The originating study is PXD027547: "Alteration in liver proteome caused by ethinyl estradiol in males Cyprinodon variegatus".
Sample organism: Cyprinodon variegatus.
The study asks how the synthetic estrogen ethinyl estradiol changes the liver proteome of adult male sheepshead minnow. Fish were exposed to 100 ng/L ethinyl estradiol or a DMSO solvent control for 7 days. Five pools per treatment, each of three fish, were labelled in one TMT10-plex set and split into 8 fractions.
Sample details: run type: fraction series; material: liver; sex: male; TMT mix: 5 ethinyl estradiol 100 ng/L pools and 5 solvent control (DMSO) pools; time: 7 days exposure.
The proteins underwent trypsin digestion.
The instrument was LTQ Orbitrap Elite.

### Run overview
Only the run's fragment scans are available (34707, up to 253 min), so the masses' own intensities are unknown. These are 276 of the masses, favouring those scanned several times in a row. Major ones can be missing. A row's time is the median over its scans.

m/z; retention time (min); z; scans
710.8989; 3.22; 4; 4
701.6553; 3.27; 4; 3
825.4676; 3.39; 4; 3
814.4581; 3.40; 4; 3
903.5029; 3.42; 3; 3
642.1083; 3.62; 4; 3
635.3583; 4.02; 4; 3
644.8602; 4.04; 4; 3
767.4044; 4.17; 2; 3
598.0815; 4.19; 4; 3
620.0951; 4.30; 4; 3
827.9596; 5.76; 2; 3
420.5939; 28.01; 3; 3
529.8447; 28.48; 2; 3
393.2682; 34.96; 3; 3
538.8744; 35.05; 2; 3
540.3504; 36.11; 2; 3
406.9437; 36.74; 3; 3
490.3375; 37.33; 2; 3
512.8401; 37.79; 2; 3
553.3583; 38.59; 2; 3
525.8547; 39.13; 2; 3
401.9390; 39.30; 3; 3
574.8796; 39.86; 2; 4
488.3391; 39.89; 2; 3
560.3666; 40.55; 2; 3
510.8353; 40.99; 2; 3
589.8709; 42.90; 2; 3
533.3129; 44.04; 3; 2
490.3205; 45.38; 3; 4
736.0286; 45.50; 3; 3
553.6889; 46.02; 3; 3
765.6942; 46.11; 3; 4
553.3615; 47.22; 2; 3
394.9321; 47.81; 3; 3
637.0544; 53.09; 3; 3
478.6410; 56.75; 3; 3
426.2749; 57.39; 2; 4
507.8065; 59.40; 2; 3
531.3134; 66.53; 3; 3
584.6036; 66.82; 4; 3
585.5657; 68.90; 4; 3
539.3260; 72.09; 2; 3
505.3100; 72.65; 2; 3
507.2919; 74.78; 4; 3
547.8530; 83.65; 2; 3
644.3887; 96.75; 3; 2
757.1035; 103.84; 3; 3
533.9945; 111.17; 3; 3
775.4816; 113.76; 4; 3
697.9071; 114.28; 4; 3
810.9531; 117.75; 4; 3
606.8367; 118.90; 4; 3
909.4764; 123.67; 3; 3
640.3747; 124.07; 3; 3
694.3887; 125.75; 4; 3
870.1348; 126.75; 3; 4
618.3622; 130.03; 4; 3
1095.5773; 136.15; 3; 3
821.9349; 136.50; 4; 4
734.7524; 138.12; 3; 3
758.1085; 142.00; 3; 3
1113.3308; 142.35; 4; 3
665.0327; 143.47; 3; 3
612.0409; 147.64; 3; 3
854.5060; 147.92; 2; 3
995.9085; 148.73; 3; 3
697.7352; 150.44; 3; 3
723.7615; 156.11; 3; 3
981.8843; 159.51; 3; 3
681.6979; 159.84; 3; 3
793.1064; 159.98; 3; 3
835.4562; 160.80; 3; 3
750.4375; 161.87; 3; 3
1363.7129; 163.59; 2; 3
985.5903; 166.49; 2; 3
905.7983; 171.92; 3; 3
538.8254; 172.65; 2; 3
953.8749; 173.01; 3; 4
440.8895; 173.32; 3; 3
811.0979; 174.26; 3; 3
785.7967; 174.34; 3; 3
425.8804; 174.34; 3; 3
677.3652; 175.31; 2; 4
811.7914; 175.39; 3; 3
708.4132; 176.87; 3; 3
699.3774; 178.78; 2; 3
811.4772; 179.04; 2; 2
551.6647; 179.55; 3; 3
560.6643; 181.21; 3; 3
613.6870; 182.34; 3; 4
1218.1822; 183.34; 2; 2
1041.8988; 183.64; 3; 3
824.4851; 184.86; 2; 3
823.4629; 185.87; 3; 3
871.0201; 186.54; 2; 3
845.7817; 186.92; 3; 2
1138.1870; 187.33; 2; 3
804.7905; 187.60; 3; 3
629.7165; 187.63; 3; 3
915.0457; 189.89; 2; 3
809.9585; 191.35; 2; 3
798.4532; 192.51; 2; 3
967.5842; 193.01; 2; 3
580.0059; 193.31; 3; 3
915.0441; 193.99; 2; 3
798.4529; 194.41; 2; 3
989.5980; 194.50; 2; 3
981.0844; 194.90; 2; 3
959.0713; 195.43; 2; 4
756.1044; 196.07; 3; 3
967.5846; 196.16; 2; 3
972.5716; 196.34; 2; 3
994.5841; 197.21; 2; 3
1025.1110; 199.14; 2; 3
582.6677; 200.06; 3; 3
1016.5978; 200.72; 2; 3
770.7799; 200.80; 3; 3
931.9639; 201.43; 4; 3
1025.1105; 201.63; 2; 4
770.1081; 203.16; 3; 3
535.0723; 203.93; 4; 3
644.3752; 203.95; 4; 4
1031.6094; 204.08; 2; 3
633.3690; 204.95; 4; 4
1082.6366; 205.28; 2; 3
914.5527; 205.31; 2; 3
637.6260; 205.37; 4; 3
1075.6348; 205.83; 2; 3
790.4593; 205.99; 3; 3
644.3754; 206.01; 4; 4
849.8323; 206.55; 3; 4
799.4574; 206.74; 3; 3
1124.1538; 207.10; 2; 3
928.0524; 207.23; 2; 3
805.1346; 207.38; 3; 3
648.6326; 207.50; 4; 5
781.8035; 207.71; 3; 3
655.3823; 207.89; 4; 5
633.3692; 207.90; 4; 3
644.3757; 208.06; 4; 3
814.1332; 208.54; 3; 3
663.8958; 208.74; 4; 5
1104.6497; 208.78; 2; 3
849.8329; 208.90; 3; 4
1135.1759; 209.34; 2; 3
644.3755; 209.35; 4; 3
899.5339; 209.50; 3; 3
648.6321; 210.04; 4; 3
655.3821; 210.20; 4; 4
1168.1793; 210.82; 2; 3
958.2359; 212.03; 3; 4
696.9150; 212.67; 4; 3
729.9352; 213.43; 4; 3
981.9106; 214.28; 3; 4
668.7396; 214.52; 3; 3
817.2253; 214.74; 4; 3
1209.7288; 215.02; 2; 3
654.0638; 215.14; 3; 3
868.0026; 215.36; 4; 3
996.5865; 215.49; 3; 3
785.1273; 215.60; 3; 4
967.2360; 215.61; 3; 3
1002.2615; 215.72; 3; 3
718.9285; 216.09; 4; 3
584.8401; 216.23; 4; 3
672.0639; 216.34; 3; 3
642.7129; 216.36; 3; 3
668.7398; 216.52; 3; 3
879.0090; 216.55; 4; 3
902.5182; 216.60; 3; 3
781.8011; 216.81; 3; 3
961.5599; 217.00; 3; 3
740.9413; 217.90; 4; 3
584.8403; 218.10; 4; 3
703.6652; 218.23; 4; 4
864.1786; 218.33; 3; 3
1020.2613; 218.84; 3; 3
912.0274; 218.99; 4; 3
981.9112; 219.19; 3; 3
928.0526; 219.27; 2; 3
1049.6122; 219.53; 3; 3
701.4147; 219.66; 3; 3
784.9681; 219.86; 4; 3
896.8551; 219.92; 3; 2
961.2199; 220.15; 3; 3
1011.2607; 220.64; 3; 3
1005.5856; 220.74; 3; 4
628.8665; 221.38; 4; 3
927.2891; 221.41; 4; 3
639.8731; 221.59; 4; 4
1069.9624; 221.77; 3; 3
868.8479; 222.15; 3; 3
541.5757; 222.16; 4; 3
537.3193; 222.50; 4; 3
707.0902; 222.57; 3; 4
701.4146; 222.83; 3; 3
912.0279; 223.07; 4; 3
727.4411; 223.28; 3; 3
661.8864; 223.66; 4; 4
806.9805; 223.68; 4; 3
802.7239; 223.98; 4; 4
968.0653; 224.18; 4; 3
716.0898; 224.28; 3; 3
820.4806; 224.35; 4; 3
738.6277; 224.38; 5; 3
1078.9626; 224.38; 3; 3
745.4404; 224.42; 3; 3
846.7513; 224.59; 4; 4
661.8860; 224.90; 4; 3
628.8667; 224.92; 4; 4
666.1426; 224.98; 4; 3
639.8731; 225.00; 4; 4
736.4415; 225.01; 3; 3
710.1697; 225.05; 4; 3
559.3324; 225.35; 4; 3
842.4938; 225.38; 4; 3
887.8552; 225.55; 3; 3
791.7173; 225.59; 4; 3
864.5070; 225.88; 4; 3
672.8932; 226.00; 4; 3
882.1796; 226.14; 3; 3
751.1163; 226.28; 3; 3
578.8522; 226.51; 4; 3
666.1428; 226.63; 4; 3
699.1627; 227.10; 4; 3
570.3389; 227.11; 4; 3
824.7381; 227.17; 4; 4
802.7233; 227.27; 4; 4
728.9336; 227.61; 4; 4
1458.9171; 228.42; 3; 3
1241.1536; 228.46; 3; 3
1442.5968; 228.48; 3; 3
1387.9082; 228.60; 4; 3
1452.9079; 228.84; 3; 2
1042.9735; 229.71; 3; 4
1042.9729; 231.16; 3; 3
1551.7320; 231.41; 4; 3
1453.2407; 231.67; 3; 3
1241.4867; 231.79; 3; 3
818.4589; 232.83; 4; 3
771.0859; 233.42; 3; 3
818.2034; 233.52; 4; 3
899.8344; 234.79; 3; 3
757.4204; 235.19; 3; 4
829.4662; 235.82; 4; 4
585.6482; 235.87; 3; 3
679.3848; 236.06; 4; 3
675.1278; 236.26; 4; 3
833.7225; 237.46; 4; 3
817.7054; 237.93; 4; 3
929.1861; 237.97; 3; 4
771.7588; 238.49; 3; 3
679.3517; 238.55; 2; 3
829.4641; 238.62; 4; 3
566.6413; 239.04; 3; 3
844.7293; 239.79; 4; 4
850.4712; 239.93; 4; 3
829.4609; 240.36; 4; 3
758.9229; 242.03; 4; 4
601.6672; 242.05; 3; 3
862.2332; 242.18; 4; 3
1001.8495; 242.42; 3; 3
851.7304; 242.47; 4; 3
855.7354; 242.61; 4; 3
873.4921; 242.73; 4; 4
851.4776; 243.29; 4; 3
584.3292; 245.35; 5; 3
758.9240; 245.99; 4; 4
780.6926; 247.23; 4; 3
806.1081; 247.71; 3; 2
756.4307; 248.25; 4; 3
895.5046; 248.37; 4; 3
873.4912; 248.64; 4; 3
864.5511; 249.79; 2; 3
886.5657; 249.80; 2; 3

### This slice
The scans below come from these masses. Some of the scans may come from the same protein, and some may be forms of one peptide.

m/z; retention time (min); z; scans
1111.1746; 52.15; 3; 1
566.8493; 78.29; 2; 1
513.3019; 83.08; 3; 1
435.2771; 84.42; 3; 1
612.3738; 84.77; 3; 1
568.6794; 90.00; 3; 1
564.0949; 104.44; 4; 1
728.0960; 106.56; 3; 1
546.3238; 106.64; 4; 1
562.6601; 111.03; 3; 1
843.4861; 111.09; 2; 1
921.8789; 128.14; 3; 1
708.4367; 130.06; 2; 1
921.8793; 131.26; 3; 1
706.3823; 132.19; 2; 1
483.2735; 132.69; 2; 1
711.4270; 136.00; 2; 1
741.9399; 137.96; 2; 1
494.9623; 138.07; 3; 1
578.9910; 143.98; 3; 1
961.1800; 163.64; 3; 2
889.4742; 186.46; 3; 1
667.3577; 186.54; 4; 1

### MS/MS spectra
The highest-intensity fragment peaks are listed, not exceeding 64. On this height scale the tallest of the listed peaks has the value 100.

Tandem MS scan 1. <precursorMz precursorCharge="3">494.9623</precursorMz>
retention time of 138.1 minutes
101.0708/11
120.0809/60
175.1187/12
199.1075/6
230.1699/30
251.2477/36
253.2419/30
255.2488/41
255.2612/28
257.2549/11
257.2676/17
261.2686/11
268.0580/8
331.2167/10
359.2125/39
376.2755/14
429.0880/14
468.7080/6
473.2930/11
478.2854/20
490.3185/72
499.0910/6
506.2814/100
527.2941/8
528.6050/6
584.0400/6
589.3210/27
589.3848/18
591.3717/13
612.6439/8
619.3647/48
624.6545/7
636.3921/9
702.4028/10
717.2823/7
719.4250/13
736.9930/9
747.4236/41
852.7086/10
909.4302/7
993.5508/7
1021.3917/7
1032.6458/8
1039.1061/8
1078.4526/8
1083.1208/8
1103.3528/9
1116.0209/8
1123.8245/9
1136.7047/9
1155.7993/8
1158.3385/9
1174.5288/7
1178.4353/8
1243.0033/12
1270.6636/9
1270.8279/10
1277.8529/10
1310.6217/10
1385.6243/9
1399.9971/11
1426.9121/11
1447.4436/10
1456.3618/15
Annotated peaks:
376.2755  y1 +K[TMT6plex]
490.3185  y2 +N
589.3848  y3 +V
359.2125  b1 +[TMT6plex]-E
506.2814  b2 +F
619.3647  b3 +L
747.4236  b4 +Q
993.5508  b6 +FV
473.2930  y2-NH3
719.4250  y4-NH3
331.2167  a1
478.2854  a2
591.3717  a3
101.0708  immonium Q
120.0809  immonium F
230.1699  intact tag
Proposed peptides:
1. [TMT6plex]-EFLQFVNK[TMT6plex] [99%]
Protein: Aspartyl aminopeptidase (A0A3Q2CGC0)

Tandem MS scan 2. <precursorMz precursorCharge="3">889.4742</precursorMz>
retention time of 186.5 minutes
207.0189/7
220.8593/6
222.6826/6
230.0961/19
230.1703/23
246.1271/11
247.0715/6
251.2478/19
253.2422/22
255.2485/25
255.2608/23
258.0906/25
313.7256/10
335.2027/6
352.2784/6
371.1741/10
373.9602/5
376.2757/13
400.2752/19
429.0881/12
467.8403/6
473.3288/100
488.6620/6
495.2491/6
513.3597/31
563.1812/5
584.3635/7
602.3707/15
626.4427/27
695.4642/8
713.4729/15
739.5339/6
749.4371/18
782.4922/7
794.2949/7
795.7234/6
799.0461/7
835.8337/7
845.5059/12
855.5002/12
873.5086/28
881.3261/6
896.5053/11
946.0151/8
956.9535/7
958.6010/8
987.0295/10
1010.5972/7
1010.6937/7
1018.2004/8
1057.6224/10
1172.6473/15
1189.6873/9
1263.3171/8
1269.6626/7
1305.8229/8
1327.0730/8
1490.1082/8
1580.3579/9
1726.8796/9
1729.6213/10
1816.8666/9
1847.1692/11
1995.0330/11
Annotated peaks:
376.2757  y1 +K[TMT6plex]
473.3288  y2 +P
602.3707  y3 +E
749.4371  y4 +F
896.5053  y5 +F
400.2752  b2 +[TMT6plex]-GL
513.3597  b3 +L
626.4427  b4 +L
713.4729  b5 +S
873.5086  b6 +C[Carbamidomethyl]
1057.6224  b8 +IA
1172.6473  b9 +D
584.3635  y3-H2O
695.4642  b5-H2O
855.5002  b6-H2O
1269.6626  b10-NH3
845.5059  a6
230.0961  int PC[Carbamidomethyl]-CO
258.0906  int PC[Carbamidomethyl]
371.1741  int PC[Carbamidomethyl]I
230.1703  intact tag
Proposed peptides:
1. [TMT6plex]-GLLLSC[Carbamidomethyl]IADNNPC[Carbamidomethyl]IFFEPK[TMT6plex] [99%]
Protein: 3-methyl-2-oxobutanoate dehydrogenase (2-methylpropanoyl-transferring) (A0A3Q2CKP8)

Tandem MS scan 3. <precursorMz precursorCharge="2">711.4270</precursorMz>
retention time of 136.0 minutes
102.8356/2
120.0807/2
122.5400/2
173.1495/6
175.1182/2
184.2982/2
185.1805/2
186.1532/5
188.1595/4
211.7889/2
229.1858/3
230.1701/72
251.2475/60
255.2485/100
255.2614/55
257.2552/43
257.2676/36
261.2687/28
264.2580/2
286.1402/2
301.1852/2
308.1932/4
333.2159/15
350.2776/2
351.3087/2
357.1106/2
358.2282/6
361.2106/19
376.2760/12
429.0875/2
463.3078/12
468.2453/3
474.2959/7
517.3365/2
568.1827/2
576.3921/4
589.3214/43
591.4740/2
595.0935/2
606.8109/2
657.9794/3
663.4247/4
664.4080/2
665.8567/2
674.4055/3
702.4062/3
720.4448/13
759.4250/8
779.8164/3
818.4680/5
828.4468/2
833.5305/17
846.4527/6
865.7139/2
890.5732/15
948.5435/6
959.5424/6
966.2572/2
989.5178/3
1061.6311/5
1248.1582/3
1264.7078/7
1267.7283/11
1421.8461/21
Annotated peaks:
376.2760  y1 +K[TMT6plex]
463.3078  y2 +S
576.3921  y3 +L
663.4247  y4 +S
720.4448  y5 +G
833.5305  y6 +L
1061.6311  y8 +LD
361.2106  b1 +[TMT6plex]-M
474.2959  b2 +L
589.3214  b3 +D
702.4062  b4 +L
759.4250  b5 +G
846.4527  b6 +S
959.5424  b7 +L
828.4468  b6-H2O
333.2159  a1
818.4680  a6
1421.8461  prec
286.1402  int DLG
230.1701  intact tag
Proposed peptides:
1. [TMT6plex]-MLDLGSLSK[TMT6plex] [99%]
Protein: Small ribosomal subunit protein eS17 (A0A3Q2DR79)

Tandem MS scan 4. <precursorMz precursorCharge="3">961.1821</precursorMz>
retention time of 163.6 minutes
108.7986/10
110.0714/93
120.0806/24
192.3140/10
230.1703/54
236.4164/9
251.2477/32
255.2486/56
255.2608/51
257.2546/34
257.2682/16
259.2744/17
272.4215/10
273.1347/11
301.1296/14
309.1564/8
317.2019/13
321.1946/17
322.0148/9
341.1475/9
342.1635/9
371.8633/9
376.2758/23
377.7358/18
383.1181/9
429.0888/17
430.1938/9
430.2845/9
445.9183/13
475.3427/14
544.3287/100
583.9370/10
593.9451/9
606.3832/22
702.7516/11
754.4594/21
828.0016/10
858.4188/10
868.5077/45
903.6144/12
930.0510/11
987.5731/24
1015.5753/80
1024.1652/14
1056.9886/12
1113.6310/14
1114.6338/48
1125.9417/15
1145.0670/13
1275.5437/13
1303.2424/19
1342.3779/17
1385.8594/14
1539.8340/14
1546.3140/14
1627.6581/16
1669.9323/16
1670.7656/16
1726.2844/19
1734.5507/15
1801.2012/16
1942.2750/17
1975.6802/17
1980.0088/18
Annotated peaks:
376.2758  y1 +K[TMT6plex]
475.3427  y2 +V
606.3832  y3 +M
317.2019  b1 +[TMT6plex]-S
430.2845  b2 +I
544.3287  b3 +N
754.4594  b5 +PL
868.5077  b7 +GG
1015.5753  b8 +F
1114.6338  b9 +V
430.1938  int VTND
110.0714  immonium H
120.0806  immonium F
230.1703  intact tag
Proposed peptides:
1. [TMT6plex]-SINPLGGFVHYGEVTNDFVMVK[TMT6plex] [90%]
Protein: Large ribosomal subunit protein uL3 (A0A3Q2GKK8)

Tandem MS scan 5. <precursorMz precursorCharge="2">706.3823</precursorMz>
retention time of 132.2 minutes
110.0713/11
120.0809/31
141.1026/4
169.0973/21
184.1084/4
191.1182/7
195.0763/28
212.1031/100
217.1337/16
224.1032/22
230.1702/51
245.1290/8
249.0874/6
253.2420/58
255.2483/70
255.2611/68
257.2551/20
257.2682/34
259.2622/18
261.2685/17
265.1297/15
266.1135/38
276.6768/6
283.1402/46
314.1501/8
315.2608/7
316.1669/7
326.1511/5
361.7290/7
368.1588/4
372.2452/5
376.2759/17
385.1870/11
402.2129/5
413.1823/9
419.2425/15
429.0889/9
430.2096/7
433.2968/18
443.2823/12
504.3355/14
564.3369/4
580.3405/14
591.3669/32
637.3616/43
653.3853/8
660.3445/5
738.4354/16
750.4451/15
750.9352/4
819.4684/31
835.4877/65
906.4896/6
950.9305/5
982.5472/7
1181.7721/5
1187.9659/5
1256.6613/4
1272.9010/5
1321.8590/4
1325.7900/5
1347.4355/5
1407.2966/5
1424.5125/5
Annotated peaks: no assignments
Proposed peptides: unidentified

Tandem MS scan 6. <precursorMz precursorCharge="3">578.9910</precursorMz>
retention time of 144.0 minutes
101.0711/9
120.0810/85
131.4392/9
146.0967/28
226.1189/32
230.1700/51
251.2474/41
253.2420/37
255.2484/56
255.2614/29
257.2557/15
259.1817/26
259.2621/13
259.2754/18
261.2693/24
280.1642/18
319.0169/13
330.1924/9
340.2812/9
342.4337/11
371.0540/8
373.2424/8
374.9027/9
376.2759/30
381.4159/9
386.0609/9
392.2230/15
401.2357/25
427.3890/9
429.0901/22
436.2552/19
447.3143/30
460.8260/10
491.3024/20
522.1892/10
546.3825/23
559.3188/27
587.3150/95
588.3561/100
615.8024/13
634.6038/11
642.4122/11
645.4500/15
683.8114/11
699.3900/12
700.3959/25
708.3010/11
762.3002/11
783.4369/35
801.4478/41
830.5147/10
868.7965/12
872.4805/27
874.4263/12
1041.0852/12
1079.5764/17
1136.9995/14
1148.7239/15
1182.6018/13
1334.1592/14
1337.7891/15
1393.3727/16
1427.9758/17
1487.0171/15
Annotated peaks:
376.2759  y1 +K[TMT6plex]
491.3024  y2 +D
588.3561  y3 +P
401.2357  b2 +[TMT6plex]-GN
587.3150  b3 +W
700.3959  b4 +L
801.4478  b5 +T
872.4805  b6 +A
699.3900  y4-NH3
783.4369  b5-H2O
373.2424  a2
559.3188  a3
101.0711  immonium Q
120.0810  immonium F
230.1700  intact tag
Proposed peptides:
1. [TMT6plex]-GNWLTAFQPDK[TMT6plex] [99%]
Protein: Angiotensinogen (A0A3Q2EFZ1)

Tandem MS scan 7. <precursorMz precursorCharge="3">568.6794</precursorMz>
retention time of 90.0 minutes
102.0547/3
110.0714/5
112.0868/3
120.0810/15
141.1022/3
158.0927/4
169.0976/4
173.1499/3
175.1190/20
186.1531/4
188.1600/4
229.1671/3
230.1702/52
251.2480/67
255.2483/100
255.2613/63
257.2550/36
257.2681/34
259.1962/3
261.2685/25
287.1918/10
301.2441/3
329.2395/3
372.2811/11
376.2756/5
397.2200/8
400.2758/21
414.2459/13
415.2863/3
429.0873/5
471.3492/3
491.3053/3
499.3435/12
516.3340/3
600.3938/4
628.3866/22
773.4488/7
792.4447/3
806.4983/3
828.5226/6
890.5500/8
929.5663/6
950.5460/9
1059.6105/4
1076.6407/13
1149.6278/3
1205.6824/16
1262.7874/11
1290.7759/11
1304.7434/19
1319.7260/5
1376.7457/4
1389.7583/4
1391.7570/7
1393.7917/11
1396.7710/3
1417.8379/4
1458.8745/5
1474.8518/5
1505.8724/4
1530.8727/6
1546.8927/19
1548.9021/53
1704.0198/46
Annotated peaks:
175.1190  y1 +R
414.2459  y4 +PAA
828.5226  y6 +GK[TMT6plex]
929.5663  y7 +T
1076.6407  y8 +F
1205.6824  y9 +E
1304.7434  y10 +V
1417.8379  y11 +I
287.1918  b1 +[TMT6plex]-G
400.2758  b2 +I
499.3435  b3 +V
628.3866  b4 +E
1290.7759  b8
1458.8745  b10 +PA
158.0927  y1-NH3
397.2200  y4-NH3
1059.6105  y8-NH3
259.1962  a1
372.2811  a2
471.3492  a3
600.3938  a4
1262.7874  a8
1704.0198  prec
516.3340  int TGK[TMT6plex]
102.0547  immonium E
112.0868  immonium R-NH3
120.0810  immonium F
230.1702  intact tag
Proposed peptides:
1. [TMT6plex]-GIVEFTGK[TMT6plex]PAAR [99%]
Protein: Non-POU domain containing, octamer-binding (A0A3Q2CCZ7)

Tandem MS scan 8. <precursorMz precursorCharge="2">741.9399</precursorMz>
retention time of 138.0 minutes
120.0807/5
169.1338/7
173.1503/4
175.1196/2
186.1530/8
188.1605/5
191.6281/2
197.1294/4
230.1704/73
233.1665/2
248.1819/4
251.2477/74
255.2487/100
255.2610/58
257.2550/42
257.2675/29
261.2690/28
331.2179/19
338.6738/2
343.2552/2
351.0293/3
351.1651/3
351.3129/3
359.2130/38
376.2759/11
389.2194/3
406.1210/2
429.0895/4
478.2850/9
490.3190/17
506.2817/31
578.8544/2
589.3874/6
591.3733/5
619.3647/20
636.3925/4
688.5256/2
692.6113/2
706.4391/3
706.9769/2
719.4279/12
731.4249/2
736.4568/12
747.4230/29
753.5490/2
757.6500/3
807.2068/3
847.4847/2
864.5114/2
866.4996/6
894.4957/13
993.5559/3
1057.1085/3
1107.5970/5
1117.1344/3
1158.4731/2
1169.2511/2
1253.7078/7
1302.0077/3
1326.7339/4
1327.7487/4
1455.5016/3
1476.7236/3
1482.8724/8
Same neutral mass as scan 1, in a different charge state and at about the same time. Shared peaks include that scan's b1, b2, b3, b4, b6, y1, y2 and y3.
Annotated peaks:
376.2759  y1 +K[TMT6plex]
490.3190  y2 +N
589.3874  y3 +V
736.4568  y4 +F
864.5114  y5 +Q
359.2130  b1 +[TMT6plex]-E
506.2817  b2 +F
619.3647  b3 +L
747.4230  b4 +Q
894.4957  b5 +F
993.5559  b6 +V
1107.5970  b7 +N
719.4279  y4-NH3
847.4847  y5-NH3
331.2179  a1
478.2850  a2
591.3733  a3
866.4996  a5
1482.8724  prec
389.2194  int FLQ
120.0807  immonium F
230.1704  intact tag
Proposed peptides:
1. [TMT6plex]-EFLQFVNK[TMT6plex] [99%]
Protein: Aspartyl aminopeptidase (A0A3Q2CGC0)

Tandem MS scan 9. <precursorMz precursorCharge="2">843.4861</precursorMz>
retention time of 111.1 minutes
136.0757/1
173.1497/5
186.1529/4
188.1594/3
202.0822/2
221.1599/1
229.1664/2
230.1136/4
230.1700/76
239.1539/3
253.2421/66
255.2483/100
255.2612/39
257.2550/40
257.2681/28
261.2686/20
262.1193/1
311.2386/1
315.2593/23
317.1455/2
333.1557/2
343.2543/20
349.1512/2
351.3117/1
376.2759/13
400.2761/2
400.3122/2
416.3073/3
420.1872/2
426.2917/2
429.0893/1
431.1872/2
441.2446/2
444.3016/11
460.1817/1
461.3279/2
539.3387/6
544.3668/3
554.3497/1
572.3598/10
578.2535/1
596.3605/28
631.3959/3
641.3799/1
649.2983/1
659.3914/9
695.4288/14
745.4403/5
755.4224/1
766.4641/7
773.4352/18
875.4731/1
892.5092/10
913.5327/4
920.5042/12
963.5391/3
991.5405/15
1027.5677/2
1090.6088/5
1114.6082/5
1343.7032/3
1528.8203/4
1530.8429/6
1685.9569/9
Annotated peaks:
376.2759  y1 +K[TMT6plex]
539.3387  y2 +Y
596.3605  y3 +G
695.4288  y4 +V
766.4641  y5 +A
913.5327  y6 +F
1027.5677  y7 +N
1114.6082  y8 +S
1343.7032  y10 +TQ
343.2543  b1 +[TMT6plex]-I
444.3016  b2 +T
572.3598  b3 +Q
659.3914  b4 +S
773.4352  b5 +N
920.5042  b6 +F
991.5405  b7 +A
1090.6088  b8 +V
426.2917  b2-H2O
554.3497  b3-H2O
641.3799  b4-H2O
755.4224  b5-H2O
315.2593  a1
416.3073  a2
544.3668  a3
631.3959  a4
745.4403  a5
892.5092  a6
963.5391  a7
1685.9569  prec
317.1455  int TQS
333.1557  int NFA
349.1512  int SNF
420.1872  int SNFA
431.1872  int TQSN
136.0757  immonium Y
230.1700  intact tag
Proposed peptides:
1. [TMT6plex]-ITQSNFAVGYK[TMT6plex] [99%]
Protein: Non-selective voltage-gated ion channel VDAC1 (A0A3Q2CZ33)

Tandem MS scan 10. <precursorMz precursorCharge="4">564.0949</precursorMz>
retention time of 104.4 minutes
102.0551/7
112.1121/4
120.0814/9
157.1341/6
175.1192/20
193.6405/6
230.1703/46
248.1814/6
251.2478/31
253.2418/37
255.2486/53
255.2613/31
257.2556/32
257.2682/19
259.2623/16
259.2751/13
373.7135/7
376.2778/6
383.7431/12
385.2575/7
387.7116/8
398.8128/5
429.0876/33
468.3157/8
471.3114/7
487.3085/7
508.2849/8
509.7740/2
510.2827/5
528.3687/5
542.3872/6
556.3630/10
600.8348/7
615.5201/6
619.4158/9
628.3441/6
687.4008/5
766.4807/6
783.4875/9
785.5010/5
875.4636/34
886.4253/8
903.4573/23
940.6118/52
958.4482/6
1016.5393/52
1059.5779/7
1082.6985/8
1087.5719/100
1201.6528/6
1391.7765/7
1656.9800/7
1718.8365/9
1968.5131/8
Annotated peaks:
175.1192  y1 +R
385.2575  y3 +PL
940.6118  y6 +PTK[TMT6plex]
619.4158  y9++ +AII
193.6405  b1++ +[TMT6plex]-R
387.7116  b4++ +VC[Carbamidomethyl]E
903.4573  b5 +E
1016.5393  b6 +I
1087.5719  b7 +A
600.8348  b8++ +I
468.3157  b2-NH3
628.3441  b3-NH3
886.4253  b5-NH3
875.4636  a5
1059.5779  a7
556.3630  int PTK[TMT6plex]
102.0551  immonium E
230.1703  intact tag
Proposed peptides:
1. [TMT6plex]-RVC[Carbamidomethyl]EEIAIIPTK[TMT6plex]PLR [99%]
Protein: Small ribosomal subunit protein eS17 (A0A3Q2DR79)

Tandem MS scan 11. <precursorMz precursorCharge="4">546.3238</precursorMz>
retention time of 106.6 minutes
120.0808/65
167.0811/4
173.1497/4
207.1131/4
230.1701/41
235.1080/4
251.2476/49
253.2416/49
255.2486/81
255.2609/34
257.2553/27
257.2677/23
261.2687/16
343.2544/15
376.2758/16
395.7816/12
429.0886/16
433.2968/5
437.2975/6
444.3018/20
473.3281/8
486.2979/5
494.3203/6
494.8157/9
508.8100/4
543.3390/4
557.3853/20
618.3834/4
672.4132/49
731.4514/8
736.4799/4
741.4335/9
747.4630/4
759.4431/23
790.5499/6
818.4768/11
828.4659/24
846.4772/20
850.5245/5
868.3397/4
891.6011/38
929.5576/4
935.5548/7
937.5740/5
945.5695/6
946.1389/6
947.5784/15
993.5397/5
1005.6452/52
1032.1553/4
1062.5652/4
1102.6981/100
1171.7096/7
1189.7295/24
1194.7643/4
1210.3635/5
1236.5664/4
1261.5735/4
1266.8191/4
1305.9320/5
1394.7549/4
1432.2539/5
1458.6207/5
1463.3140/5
Annotated peaks:
376.2758  y1 +K[TMT6plex]
790.5499  y3 +GK[TMT6plex]
395.7816  y3++
891.6011  y4 +T
1005.6452  y5 +N
1102.6981  y6 +P
1189.7295  y7 +S
343.2544  b1 +[TMT6plex]-L
444.3018  b2 +T
557.3853  b3 +L
672.4132  b4 +D
759.4431  b5 +S
846.4772  b6 +S
993.5397  b7 +F
437.2975  y4-H2O++
494.3203  y5-H2O++
494.8157  y5-NH3++
543.3390  y6-NH3++
1171.7096  y7-H2O
741.4335  b5-H2O
828.4659  b6-H2O
1062.5652  b8-H2O
731.4514  a5
818.4768  a6
207.1131  int SF-CO
235.1080  int SF
120.0808  immonium F
230.1701  intact tag
Proposed peptides:
1. [TMT6plex]-LTLDSSFSPNTGK[TMT6plex]K[TMT6plex] [99%]
Protein: Non-selective voltage-gated ion channel VDAC1 (A0A3Q2CZ33)

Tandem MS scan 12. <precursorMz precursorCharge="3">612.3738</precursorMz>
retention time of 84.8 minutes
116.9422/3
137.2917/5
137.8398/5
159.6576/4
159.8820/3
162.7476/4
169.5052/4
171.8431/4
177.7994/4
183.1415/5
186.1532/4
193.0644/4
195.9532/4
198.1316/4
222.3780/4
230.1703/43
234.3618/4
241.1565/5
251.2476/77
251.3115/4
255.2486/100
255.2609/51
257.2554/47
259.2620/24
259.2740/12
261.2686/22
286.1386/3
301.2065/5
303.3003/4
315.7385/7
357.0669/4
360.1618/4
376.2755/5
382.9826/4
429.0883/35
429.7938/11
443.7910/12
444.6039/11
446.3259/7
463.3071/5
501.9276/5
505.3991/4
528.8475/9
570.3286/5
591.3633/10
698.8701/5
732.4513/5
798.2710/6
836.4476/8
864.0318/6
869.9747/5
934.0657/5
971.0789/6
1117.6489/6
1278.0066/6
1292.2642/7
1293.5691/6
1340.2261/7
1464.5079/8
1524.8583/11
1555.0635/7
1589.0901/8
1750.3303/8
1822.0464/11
Annotated peaks:
376.2755  y1 +K[TMT6plex]
463.3071  y2 +S
591.3633  y4 +GA
836.4476  y7 +GGM
301.2065  b1 +[TMT6plex]-A
443.7910  b4++ +K[TMT6plex]VE
528.8475  b6++ +IG
230.1703  intact tag
Proposed peptides:
1. [TMT6plex]-AK[TMT6plex]VEIGGMGASK[TMT6plex] [90%]
Protein: Trypsin-like (A0A3Q2G272)

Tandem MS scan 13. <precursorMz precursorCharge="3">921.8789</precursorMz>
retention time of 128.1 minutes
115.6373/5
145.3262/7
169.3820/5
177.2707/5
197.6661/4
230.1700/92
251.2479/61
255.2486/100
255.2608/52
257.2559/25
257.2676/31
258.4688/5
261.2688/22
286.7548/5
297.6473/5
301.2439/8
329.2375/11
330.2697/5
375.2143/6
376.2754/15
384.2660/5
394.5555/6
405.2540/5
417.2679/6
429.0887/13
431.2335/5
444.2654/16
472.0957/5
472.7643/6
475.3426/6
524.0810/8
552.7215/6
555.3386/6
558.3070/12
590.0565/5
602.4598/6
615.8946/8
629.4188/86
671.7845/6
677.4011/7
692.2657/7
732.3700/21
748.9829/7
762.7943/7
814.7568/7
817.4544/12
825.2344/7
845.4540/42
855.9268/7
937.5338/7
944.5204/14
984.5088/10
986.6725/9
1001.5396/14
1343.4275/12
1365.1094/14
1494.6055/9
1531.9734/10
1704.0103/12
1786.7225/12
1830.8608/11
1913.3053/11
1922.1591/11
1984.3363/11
Annotated peaks:
376.2754  y1 +K[TMT6plex]
475.3426  y2 +V
629.4188  y4 +PG
986.6725  y5 +K[TMT6plex]
329.2375  b1 +[TMT6plex]-V
444.2654  b2 +N[Deamidated]
558.3070  b3 +N
732.3700  b5 +SS
845.4540  b6 +L
944.5204  b7 +V
1001.5396  b8 +G
984.5088  b8-NH3
301.2439  a1
817.4544  a6
230.1700  intact tag
Proposed peptides:
1. [TMT6plex]-VN[Deamidated]NSSLVGLGYTQTLK[TMT6plex]PGVK[TMT6plex] [95%]
Protein: Non-selective voltage-gated ion channel VDAC1 (A0A3Q2CZ33)

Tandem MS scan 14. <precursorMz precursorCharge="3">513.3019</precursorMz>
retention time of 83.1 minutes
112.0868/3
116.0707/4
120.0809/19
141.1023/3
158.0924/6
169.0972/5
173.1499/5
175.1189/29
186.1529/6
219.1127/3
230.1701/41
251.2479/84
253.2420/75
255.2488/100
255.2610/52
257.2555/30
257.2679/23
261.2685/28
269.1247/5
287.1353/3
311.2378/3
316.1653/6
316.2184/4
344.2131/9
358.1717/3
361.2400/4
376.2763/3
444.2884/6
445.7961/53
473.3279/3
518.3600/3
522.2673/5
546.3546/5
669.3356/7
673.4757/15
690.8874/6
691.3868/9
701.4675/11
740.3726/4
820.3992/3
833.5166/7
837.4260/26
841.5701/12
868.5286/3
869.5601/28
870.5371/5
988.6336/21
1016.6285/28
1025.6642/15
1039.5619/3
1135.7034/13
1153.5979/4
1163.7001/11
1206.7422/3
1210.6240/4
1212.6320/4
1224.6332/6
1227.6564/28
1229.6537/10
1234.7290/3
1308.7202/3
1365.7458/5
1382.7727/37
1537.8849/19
Annotated peaks:
175.1189  y1 +R
522.2673  y4 +FAE
669.3356  y5 +F
740.3726  y6 +A
837.4260  y7 +P
344.2131  b1 +[TMT6plex]-N
701.4675  b2 +K[TMT6plex]
869.5601  b4 +PA
1016.6285  b5 +F
1163.7001  b6 +F
1234.7290  b7 +A
158.0924  y1-NH3
287.1353  y2-NH3
358.1717  y3-NH3
820.3992  y7-NH3
316.2184  a1
673.4757  a2
841.5701  a4
988.6336  a5
1135.7034  a6
1206.7422  a7
1537.8849  prec
316.1653  int PAF
112.0868  immonium R-NH3
120.0809  immonium F
230.1701  intact tag
Proposed peptides:
1. [TMT6plex]-NK[TMT6plex]PAFFAER [99%]
Protein: Annexin (A0A3Q2DIX8)

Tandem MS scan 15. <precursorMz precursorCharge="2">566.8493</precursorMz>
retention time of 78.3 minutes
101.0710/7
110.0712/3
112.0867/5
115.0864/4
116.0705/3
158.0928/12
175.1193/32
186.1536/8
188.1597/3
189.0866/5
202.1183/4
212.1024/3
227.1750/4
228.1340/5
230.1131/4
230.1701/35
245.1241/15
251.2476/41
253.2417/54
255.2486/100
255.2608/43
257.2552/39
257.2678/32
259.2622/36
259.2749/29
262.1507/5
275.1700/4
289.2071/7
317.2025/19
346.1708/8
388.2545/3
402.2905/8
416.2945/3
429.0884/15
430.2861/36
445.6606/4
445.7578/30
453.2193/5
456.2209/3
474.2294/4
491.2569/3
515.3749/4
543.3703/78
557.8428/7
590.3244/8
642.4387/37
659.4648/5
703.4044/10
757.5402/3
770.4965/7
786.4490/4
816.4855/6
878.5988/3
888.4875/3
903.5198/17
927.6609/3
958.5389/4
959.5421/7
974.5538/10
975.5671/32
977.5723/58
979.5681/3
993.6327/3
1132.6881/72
Annotated peaks:
175.1193  y1 +R
262.1507  y2 +S
491.2569  y4 +QT
590.3244  y5 +V
703.4044  y6 +L
816.4855  y7 +L
317.2025  b1 +[TMT6plex]-S
430.2861  b2 +L
543.3703  b3 +L
642.4387  b4 +V
770.4965  b5 +Q
158.0928  y1-NH3
245.1241  y2-NH3
346.1708  y3-NH3
474.2294  y4-NH3
289.2071  a1
402.2905  a2
515.3749  a3
557.8428  prec-H2O++
1132.6881  prec
101.0710  immonium Q
112.0867  immonium R-NH3
230.1701  intact tag
Proposed peptides:
1. [TMT6plex]-SLLVQTSR [99%]
Protein: Large ribosomal subunit protein uL3 (A0A3Q2GKK8)

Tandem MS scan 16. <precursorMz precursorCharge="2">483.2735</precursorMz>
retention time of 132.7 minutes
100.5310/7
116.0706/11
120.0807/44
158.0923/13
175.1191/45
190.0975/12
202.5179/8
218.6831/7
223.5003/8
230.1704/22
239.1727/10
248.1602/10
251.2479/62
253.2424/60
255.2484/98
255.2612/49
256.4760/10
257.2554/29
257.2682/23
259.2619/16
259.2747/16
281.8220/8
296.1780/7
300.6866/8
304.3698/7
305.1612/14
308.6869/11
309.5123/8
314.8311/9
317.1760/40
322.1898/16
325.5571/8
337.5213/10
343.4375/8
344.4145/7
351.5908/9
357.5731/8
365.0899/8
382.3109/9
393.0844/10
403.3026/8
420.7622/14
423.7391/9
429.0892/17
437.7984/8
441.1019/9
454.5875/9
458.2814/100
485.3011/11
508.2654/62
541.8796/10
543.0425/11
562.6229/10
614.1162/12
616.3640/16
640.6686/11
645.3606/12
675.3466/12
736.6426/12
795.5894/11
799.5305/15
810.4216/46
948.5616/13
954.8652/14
Annotated peaks: no assignments
Proposed peptides: no peptide assigned

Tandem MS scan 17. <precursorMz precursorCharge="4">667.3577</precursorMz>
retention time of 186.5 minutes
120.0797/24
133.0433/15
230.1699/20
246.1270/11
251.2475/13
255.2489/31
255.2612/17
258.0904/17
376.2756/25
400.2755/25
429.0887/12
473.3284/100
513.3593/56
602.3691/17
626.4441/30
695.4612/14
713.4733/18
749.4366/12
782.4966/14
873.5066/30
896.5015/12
The same neutral mass as scan 2, in a different charge state and at about the same time. The peaks in common include scan 2's b4, b5, b6, y1, y2, y3, y4 and y5.
Annotated peaks:
376.2756  y1 +K[TMT6plex]
473.3284  y2 +P
602.3691  y3 +E
749.4366  y4 +F
896.5015  y5 +F
400.2755  b2 +[TMT6plex]-GL
513.3593  b3 +L
626.4441  b4 +L
713.4733  b5 +S
873.5066  b6 +C[Carbamidomethyl]
695.4612  b5-H2O
258.0904  int PC[Carbamidomethyl]
120.0797  immonium F
133.0433  immonium C(cam)
230.1699  intact tag
Proposed peptides:
1. [TMT6plex]-GLLLSC[Carbamidomethyl]IADNNPC[Carbamidomethyl]IFFEPK[TMT6plex] [99%]
Protein: 3-methyl-2-oxobutanoate dehydrogenase (2-methylpropanoyl-transferring) (A0A3Q2CKP8)

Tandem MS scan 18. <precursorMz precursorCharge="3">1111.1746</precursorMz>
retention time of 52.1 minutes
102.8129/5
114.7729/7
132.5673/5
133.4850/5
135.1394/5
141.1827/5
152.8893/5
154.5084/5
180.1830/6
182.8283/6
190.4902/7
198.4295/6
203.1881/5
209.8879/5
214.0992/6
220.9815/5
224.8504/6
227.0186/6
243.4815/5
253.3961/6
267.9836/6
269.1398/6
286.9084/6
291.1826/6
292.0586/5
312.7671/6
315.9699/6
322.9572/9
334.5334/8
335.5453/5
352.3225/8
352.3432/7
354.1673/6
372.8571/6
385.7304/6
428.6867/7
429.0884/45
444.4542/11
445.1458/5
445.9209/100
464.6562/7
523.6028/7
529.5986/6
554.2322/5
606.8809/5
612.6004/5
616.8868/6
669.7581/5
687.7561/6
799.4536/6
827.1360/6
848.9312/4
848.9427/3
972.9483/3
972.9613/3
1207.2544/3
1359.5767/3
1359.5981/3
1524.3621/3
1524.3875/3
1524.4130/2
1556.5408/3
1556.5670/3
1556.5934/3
Annotated peaks: no assignments
Proposed peptides: no reliable match

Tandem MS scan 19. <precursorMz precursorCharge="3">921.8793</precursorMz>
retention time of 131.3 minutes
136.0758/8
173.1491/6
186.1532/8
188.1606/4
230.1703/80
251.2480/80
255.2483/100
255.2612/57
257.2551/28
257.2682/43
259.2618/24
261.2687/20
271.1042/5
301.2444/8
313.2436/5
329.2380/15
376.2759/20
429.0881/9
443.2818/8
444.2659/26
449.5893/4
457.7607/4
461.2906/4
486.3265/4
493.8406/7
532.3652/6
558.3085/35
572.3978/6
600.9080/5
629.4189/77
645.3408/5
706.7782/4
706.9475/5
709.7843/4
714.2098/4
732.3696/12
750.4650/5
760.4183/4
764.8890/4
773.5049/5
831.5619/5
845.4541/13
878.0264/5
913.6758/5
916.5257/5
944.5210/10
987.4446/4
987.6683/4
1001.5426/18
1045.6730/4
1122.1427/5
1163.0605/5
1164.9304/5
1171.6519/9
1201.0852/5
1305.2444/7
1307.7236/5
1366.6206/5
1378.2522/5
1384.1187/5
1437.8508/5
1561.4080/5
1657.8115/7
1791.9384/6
The same precursor as scan 13, but 3 min later. Shared peaks include scan 13's b2, b3, b5, b6, b7, b8, y1 and y4.
Annotated peaks:
376.2759  y1 +K[TMT6plex]
532.3652  y3 +GV
629.4189  y4 +P
493.8406  y5++ +K[TMT6plex]
600.9080  y7++ +TL
329.2380  b1 +[TMT6plex]-V
444.2659  b2 +N[Deamidated]
558.3085  b3 +N
645.3408  b4 +S
732.3696  b5 +S
845.4541  b6 +L
944.5210  b7 +V
1001.5426  b8 +G
1171.6519  b10 +LG
706.9475  y9-NH3++
301.2444  a1
916.5257  a7
572.3978  int TLK[TMT6plex]
136.0758  immonium Y
230.1703  intact tag
Proposed peptides:
1. [TMT6plex]-VN[Deamidated]NSSLVGLGYTQTLK[TMT6plex]PGVK[TMT6plex] [70%]
2. [TMT6plex]-VNN[Deamidated]SSLVGLGYTQTLK[TMT6plex]PGVK[TMT6plex] [30%]
The fragments leave the site open.
Protein: Non-selective voltage-gated ion channel VDAC1 (A0A3Q2CZ33)

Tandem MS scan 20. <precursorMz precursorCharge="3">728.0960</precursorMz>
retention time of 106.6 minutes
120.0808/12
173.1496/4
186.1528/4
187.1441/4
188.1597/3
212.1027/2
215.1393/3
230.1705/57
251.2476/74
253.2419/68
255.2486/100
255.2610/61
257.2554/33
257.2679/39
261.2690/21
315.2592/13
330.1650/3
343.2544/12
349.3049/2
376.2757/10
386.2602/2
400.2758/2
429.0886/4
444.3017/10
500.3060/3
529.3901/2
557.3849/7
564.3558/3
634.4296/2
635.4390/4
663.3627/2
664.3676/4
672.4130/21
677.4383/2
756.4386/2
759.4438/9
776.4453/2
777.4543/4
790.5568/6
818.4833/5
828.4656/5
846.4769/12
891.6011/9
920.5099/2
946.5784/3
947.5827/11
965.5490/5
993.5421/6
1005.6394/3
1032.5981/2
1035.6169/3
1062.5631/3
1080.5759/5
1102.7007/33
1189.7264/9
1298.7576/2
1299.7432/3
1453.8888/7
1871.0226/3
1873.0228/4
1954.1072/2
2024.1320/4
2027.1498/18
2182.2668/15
The same neutral mass as scan 11, at another charge and at about the same time. Shared peaks include scan 11's b6, b7, y1, y3, y4, y5, y6 and y7.
Annotated peaks:
376.2757  y1 +K[TMT6plex]
790.5568  y3 +GK[TMT6plex]
891.6011  y4 +T
1005.6394  y5 +N
1102.7007  y6 +P
1189.7264  y7 +S
920.5099  y13++
343.2544  b1 +[TMT6plex]-L
444.3017  b2 +T
557.3849  b3 +L
672.4130  b4 +D
759.4438  b5 +S
846.4769  b6 +S
993.5421  b7 +F
1080.5759  b8 +S
828.4656  b6-H2O
1062.5631  b8-H2O
315.2592  a1
529.3901  a3
818.4833  a6
965.5490  a7
2182.2668  prec
330.1650  int TLD
120.0808  immonium F
230.1705  intact tag
Proposed peptides:
1. [TMT6plex]-LTLDSSFSPNTGK[TMT6plex]K[TMT6plex] [99%]
Protein: Non-selective voltage-gated ion channel VDAC1 (A0A3Q2CZ33)
Further peaks fit a co-eluting peptide: [TMT6plex]-GVNYIISTK[TMT6plex] (2+), giving b2 386.2602, b3 500.3060, y3 564.3558, b4 663.3627, y4 677.4383, b5 776.4453

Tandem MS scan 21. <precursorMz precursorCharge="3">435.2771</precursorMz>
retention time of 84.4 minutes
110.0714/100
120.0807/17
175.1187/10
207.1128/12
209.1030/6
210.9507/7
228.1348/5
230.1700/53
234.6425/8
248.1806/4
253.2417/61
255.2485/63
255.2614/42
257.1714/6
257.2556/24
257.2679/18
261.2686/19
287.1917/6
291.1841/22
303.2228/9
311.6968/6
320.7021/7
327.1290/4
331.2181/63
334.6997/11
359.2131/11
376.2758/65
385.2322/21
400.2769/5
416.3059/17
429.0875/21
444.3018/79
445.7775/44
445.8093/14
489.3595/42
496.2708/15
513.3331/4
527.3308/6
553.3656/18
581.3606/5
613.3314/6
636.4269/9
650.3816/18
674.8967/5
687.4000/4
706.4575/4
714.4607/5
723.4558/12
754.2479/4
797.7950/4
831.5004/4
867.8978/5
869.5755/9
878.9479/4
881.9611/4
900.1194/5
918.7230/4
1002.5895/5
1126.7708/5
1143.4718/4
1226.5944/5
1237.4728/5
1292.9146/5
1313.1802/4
Annotated peaks:
376.2758  y1 +K[TMT6plex]
489.3595  y2 +I
636.4269  y3 +F
723.4558  y4 +S
331.2181  b1 +[TMT6plex]-T
444.3018  b2 +L
581.3606  b3 +H
291.1841  b3++
334.6997  b4++ +S
650.3816  b4-H2O
303.2228  a1
416.3059  a2
553.3656  a3
110.0714  immonium H
120.0807  immonium F
230.1700  intact tag
Proposed peptides:
1. [TMT6plex]-TLHSFIK[TMT6plex] [99%]
Protein: Annexin (A0A3Q2DIX8)

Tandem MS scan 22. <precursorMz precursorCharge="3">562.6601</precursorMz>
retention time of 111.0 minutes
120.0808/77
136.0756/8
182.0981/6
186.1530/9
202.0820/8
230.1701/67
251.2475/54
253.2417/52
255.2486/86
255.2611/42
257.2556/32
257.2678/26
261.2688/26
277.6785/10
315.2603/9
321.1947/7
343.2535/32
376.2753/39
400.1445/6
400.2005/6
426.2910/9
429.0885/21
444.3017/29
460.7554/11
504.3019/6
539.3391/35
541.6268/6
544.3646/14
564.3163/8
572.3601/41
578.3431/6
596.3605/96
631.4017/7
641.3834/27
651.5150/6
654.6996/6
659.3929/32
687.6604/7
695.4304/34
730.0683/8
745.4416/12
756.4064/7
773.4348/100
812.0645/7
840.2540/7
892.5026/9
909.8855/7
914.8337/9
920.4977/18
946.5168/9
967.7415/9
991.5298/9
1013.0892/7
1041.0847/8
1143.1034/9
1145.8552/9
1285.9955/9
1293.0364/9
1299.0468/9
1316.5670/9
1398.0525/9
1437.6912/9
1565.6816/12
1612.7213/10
Same neutral mass as scan 9, in a different charge state and at about the same time. The peaks in common include that scan's b3, b4, b5, b6, y1, y2, y3 and y4.
Annotated peaks:
376.2753  y1 +K[TMT6plex]
539.3391  y2 +Y
596.3605  y3 +G
695.4304  y4 +V
343.2535  b1 +[TMT6plex]-I
444.3017  b2 +T
572.3601  b3 +Q
659.3929  b4 +S
773.4348  b5 +N
920.4977  b6 +F
426.2910  b2-H2O
641.3834  b4-H2O
756.4064  b5-NH3
315.2603  a1
544.3646  a3
631.4017  a4
745.4416  a5
892.5026  a6
202.0820  int SN
120.0808  immonium F
136.0756  immonium Y
230.1701  intact tag
Proposed peptides:
1. [TMT6plex]-ITQSNFAVGYK[TMT6plex] [99%]
Protein: Non-selective voltage-gated ion channel VDAC1 (A0A3Q2CZ33)

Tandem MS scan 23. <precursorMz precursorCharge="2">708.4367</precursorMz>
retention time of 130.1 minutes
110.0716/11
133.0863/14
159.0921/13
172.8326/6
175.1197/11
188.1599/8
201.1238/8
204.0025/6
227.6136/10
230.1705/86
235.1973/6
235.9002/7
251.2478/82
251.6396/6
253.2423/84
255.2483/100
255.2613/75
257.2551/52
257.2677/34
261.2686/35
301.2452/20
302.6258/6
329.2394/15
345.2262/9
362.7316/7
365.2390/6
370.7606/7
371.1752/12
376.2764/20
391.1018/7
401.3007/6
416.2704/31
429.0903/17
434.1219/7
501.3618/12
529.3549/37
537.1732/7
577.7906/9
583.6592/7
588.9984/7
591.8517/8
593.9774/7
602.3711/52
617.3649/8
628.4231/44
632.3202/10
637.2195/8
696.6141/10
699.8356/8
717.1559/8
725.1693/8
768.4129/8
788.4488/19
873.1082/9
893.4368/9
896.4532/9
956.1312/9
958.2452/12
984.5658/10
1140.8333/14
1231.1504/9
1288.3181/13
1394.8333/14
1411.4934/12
Annotated peaks:
376.2764  y1 +K[TMT6plex]
602.3711  y3 +PE
788.4488  y4 +W
329.2394  b1 +[TMT6plex]-V
416.2704  b2 +S
529.3549  b3 +I
628.4231  b4 +V
301.2452  a1
501.3618  a3
159.0921  immonium W
230.1705  intact tag
Proposed peptides:
1. [TMT6plex]-VSIVWPEK[TMT6plex] [80%]
2. none of these [20%]
Protein: gamma-butyrobetaine dioxygenase (A0A3Q2EHP4), if the peptide is right

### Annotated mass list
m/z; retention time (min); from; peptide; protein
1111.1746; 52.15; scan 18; unassigned; -
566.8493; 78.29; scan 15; [TMT6plex]-SLLVQTSR; Large ribosomal subunit protein uL3 (A0A3Q2GKK8)
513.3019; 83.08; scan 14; [TMT6plex]-NK[TMT6plex]PAFFAER; Annexin (A0A3Q2DIX8)
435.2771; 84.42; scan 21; [TMT6plex]-TLHSFIK[TMT6plex]; Annexin (A0A3Q2DIX8)
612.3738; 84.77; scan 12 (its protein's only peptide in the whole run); [TMT6plex]-AK[TMT6plex]VEIGGMGASK[TMT6plex]; Trypsin-like (A0A3Q2G272) (rests on one peptide)
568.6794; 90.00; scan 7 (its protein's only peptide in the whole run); [TMT6plex]-GIVEFTGK[TMT6plex]PAAR; Non-POU domain containing, octamer-binding (A0A3Q2CCZ7) (rests on one peptide)
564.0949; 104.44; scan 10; [TMT6plex]-RVC[Carbamidomethyl]EEIAIIPTK[TMT6plex]PLR; Small ribosomal subunit protein eS17 (A0A3Q2DR79)
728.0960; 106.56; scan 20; [TMT6plex]-LTLDSSFSPNTGK[TMT6plex]K[TMT6plex]; Non-selective voltage-gated ion channel VDAC1 (A0A3Q2CZ33)
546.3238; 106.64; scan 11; [TMT6plex]-LTLDSSFSPNTGK[TMT6plex]K[TMT6plex]; Non-selective voltage-gated ion channel VDAC1 (A0A3Q2CZ33)
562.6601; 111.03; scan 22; [TMT6plex]-ITQSNFAVGYK[TMT6plex]; Non-selective voltage-gated ion channel VDAC1 (A0A3Q2CZ33)
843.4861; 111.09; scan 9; [TMT6plex]-ITQSNFAVGYK[TMT6plex]; Non-selective voltage-gated ion channel VDAC1 (A0A3Q2CZ33)
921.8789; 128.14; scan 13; [TMT6plex]-VN[Deamidated]NSSLVGLGYTQTLK[TMT6plex]PGVK[TMT6plex]; Non-selective voltage-gated ion channel VDAC1 (A0A3Q2CZ33)
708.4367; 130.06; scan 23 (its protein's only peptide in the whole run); [TMT6plex]-VSIVWPEK[TMT6plex] (uncertain); gamma-butyrobetaine dioxygenase (A0A3Q2EHP4), if the peptide is right (rests on one peptide)
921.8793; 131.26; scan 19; [TMT6plex]-VN[Deamidated]NSSLVGLGYTQTLK[TMT6plex]PGVK[TMT6plex] (site uncertain); Non-selective voltage-gated ion channel VDAC1 (A0A3Q2CZ33)
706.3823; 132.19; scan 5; unassigned; -
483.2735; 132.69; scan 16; unassigned; -
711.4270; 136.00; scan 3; [TMT6plex]-MLDLGSLSK[TMT6plex]; Small ribosomal subunit protein eS17 (A0A3Q2DR79)
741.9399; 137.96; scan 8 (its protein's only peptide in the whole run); [TMT6plex]-EFLQFVNK[TMT6plex]; Aspartyl aminopeptidase (A0A3Q2CGC0) (rests on one peptide)
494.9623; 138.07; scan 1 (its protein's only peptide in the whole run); [TMT6plex]-EFLQFVNK[TMT6plex]; Aspartyl aminopeptidase (A0A3Q2CGC0) (rests on one peptide)
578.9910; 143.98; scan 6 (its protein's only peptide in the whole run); [TMT6plex]-GNWLTAFQPDK[TMT6plex]; Angiotensinogen (A0A3Q2EFZ1) (rests on one peptide)
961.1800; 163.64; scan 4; [TMT6plex]-SINPLGGFVHYGEVTNDFVMVK[TMT6plex]; Large ribosomal subunit protein uL3 (A0A3Q2GKK8)
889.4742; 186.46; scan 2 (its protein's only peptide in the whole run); [TMT6plex]-GLLLSC[Carbamidomethyl]IADNNPC[Carbamidomethyl]IFFEPK[TMT6plex]; 3-methyl-2-oxobutanoate dehydrogenase (2-methylpropanoyl-transferring) (A0A3Q2CKP8) (rests on one peptide)
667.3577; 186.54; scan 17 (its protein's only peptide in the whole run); [TMT6plex]-GLLLSC[Carbamidomethyl]IADNNPC[Carbamidomethyl]IFFEPK[TMT6plex]; 3-methyl-2-oxobutanoate dehydrogenase (2-methylpropanoyl-transferring) (A0A3Q2CKP8) (rests on one peptide)

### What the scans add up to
- Scans 3 and 10: 2 peptides of Small ribosomal subunit protein eS17 (A0A3Q2DR79). These scans cover residues 33-47 and 108-116 of its 134 residues.
- Scans 4 and 15: 2 peptides of Large ribosomal subunit protein uL3 (A0A3Q2GKK8). These scans cover residues 313-334 and 350-357 of its 403 residues.
- Scans 9, 11, 13, 19, 20 and 22: 3 peptides of Non-selective voltage-gated ion channel VDAC1 (A0A3Q2CZ33). These scans cover residues 97-110, 164-174 and 237-256 of its 283 residues.
- Scans 14 and 21: 2 peptides of Annexin (A0A3Q2DIX8). These scans cover residues 247-255 and 296-302 of its 320 residues.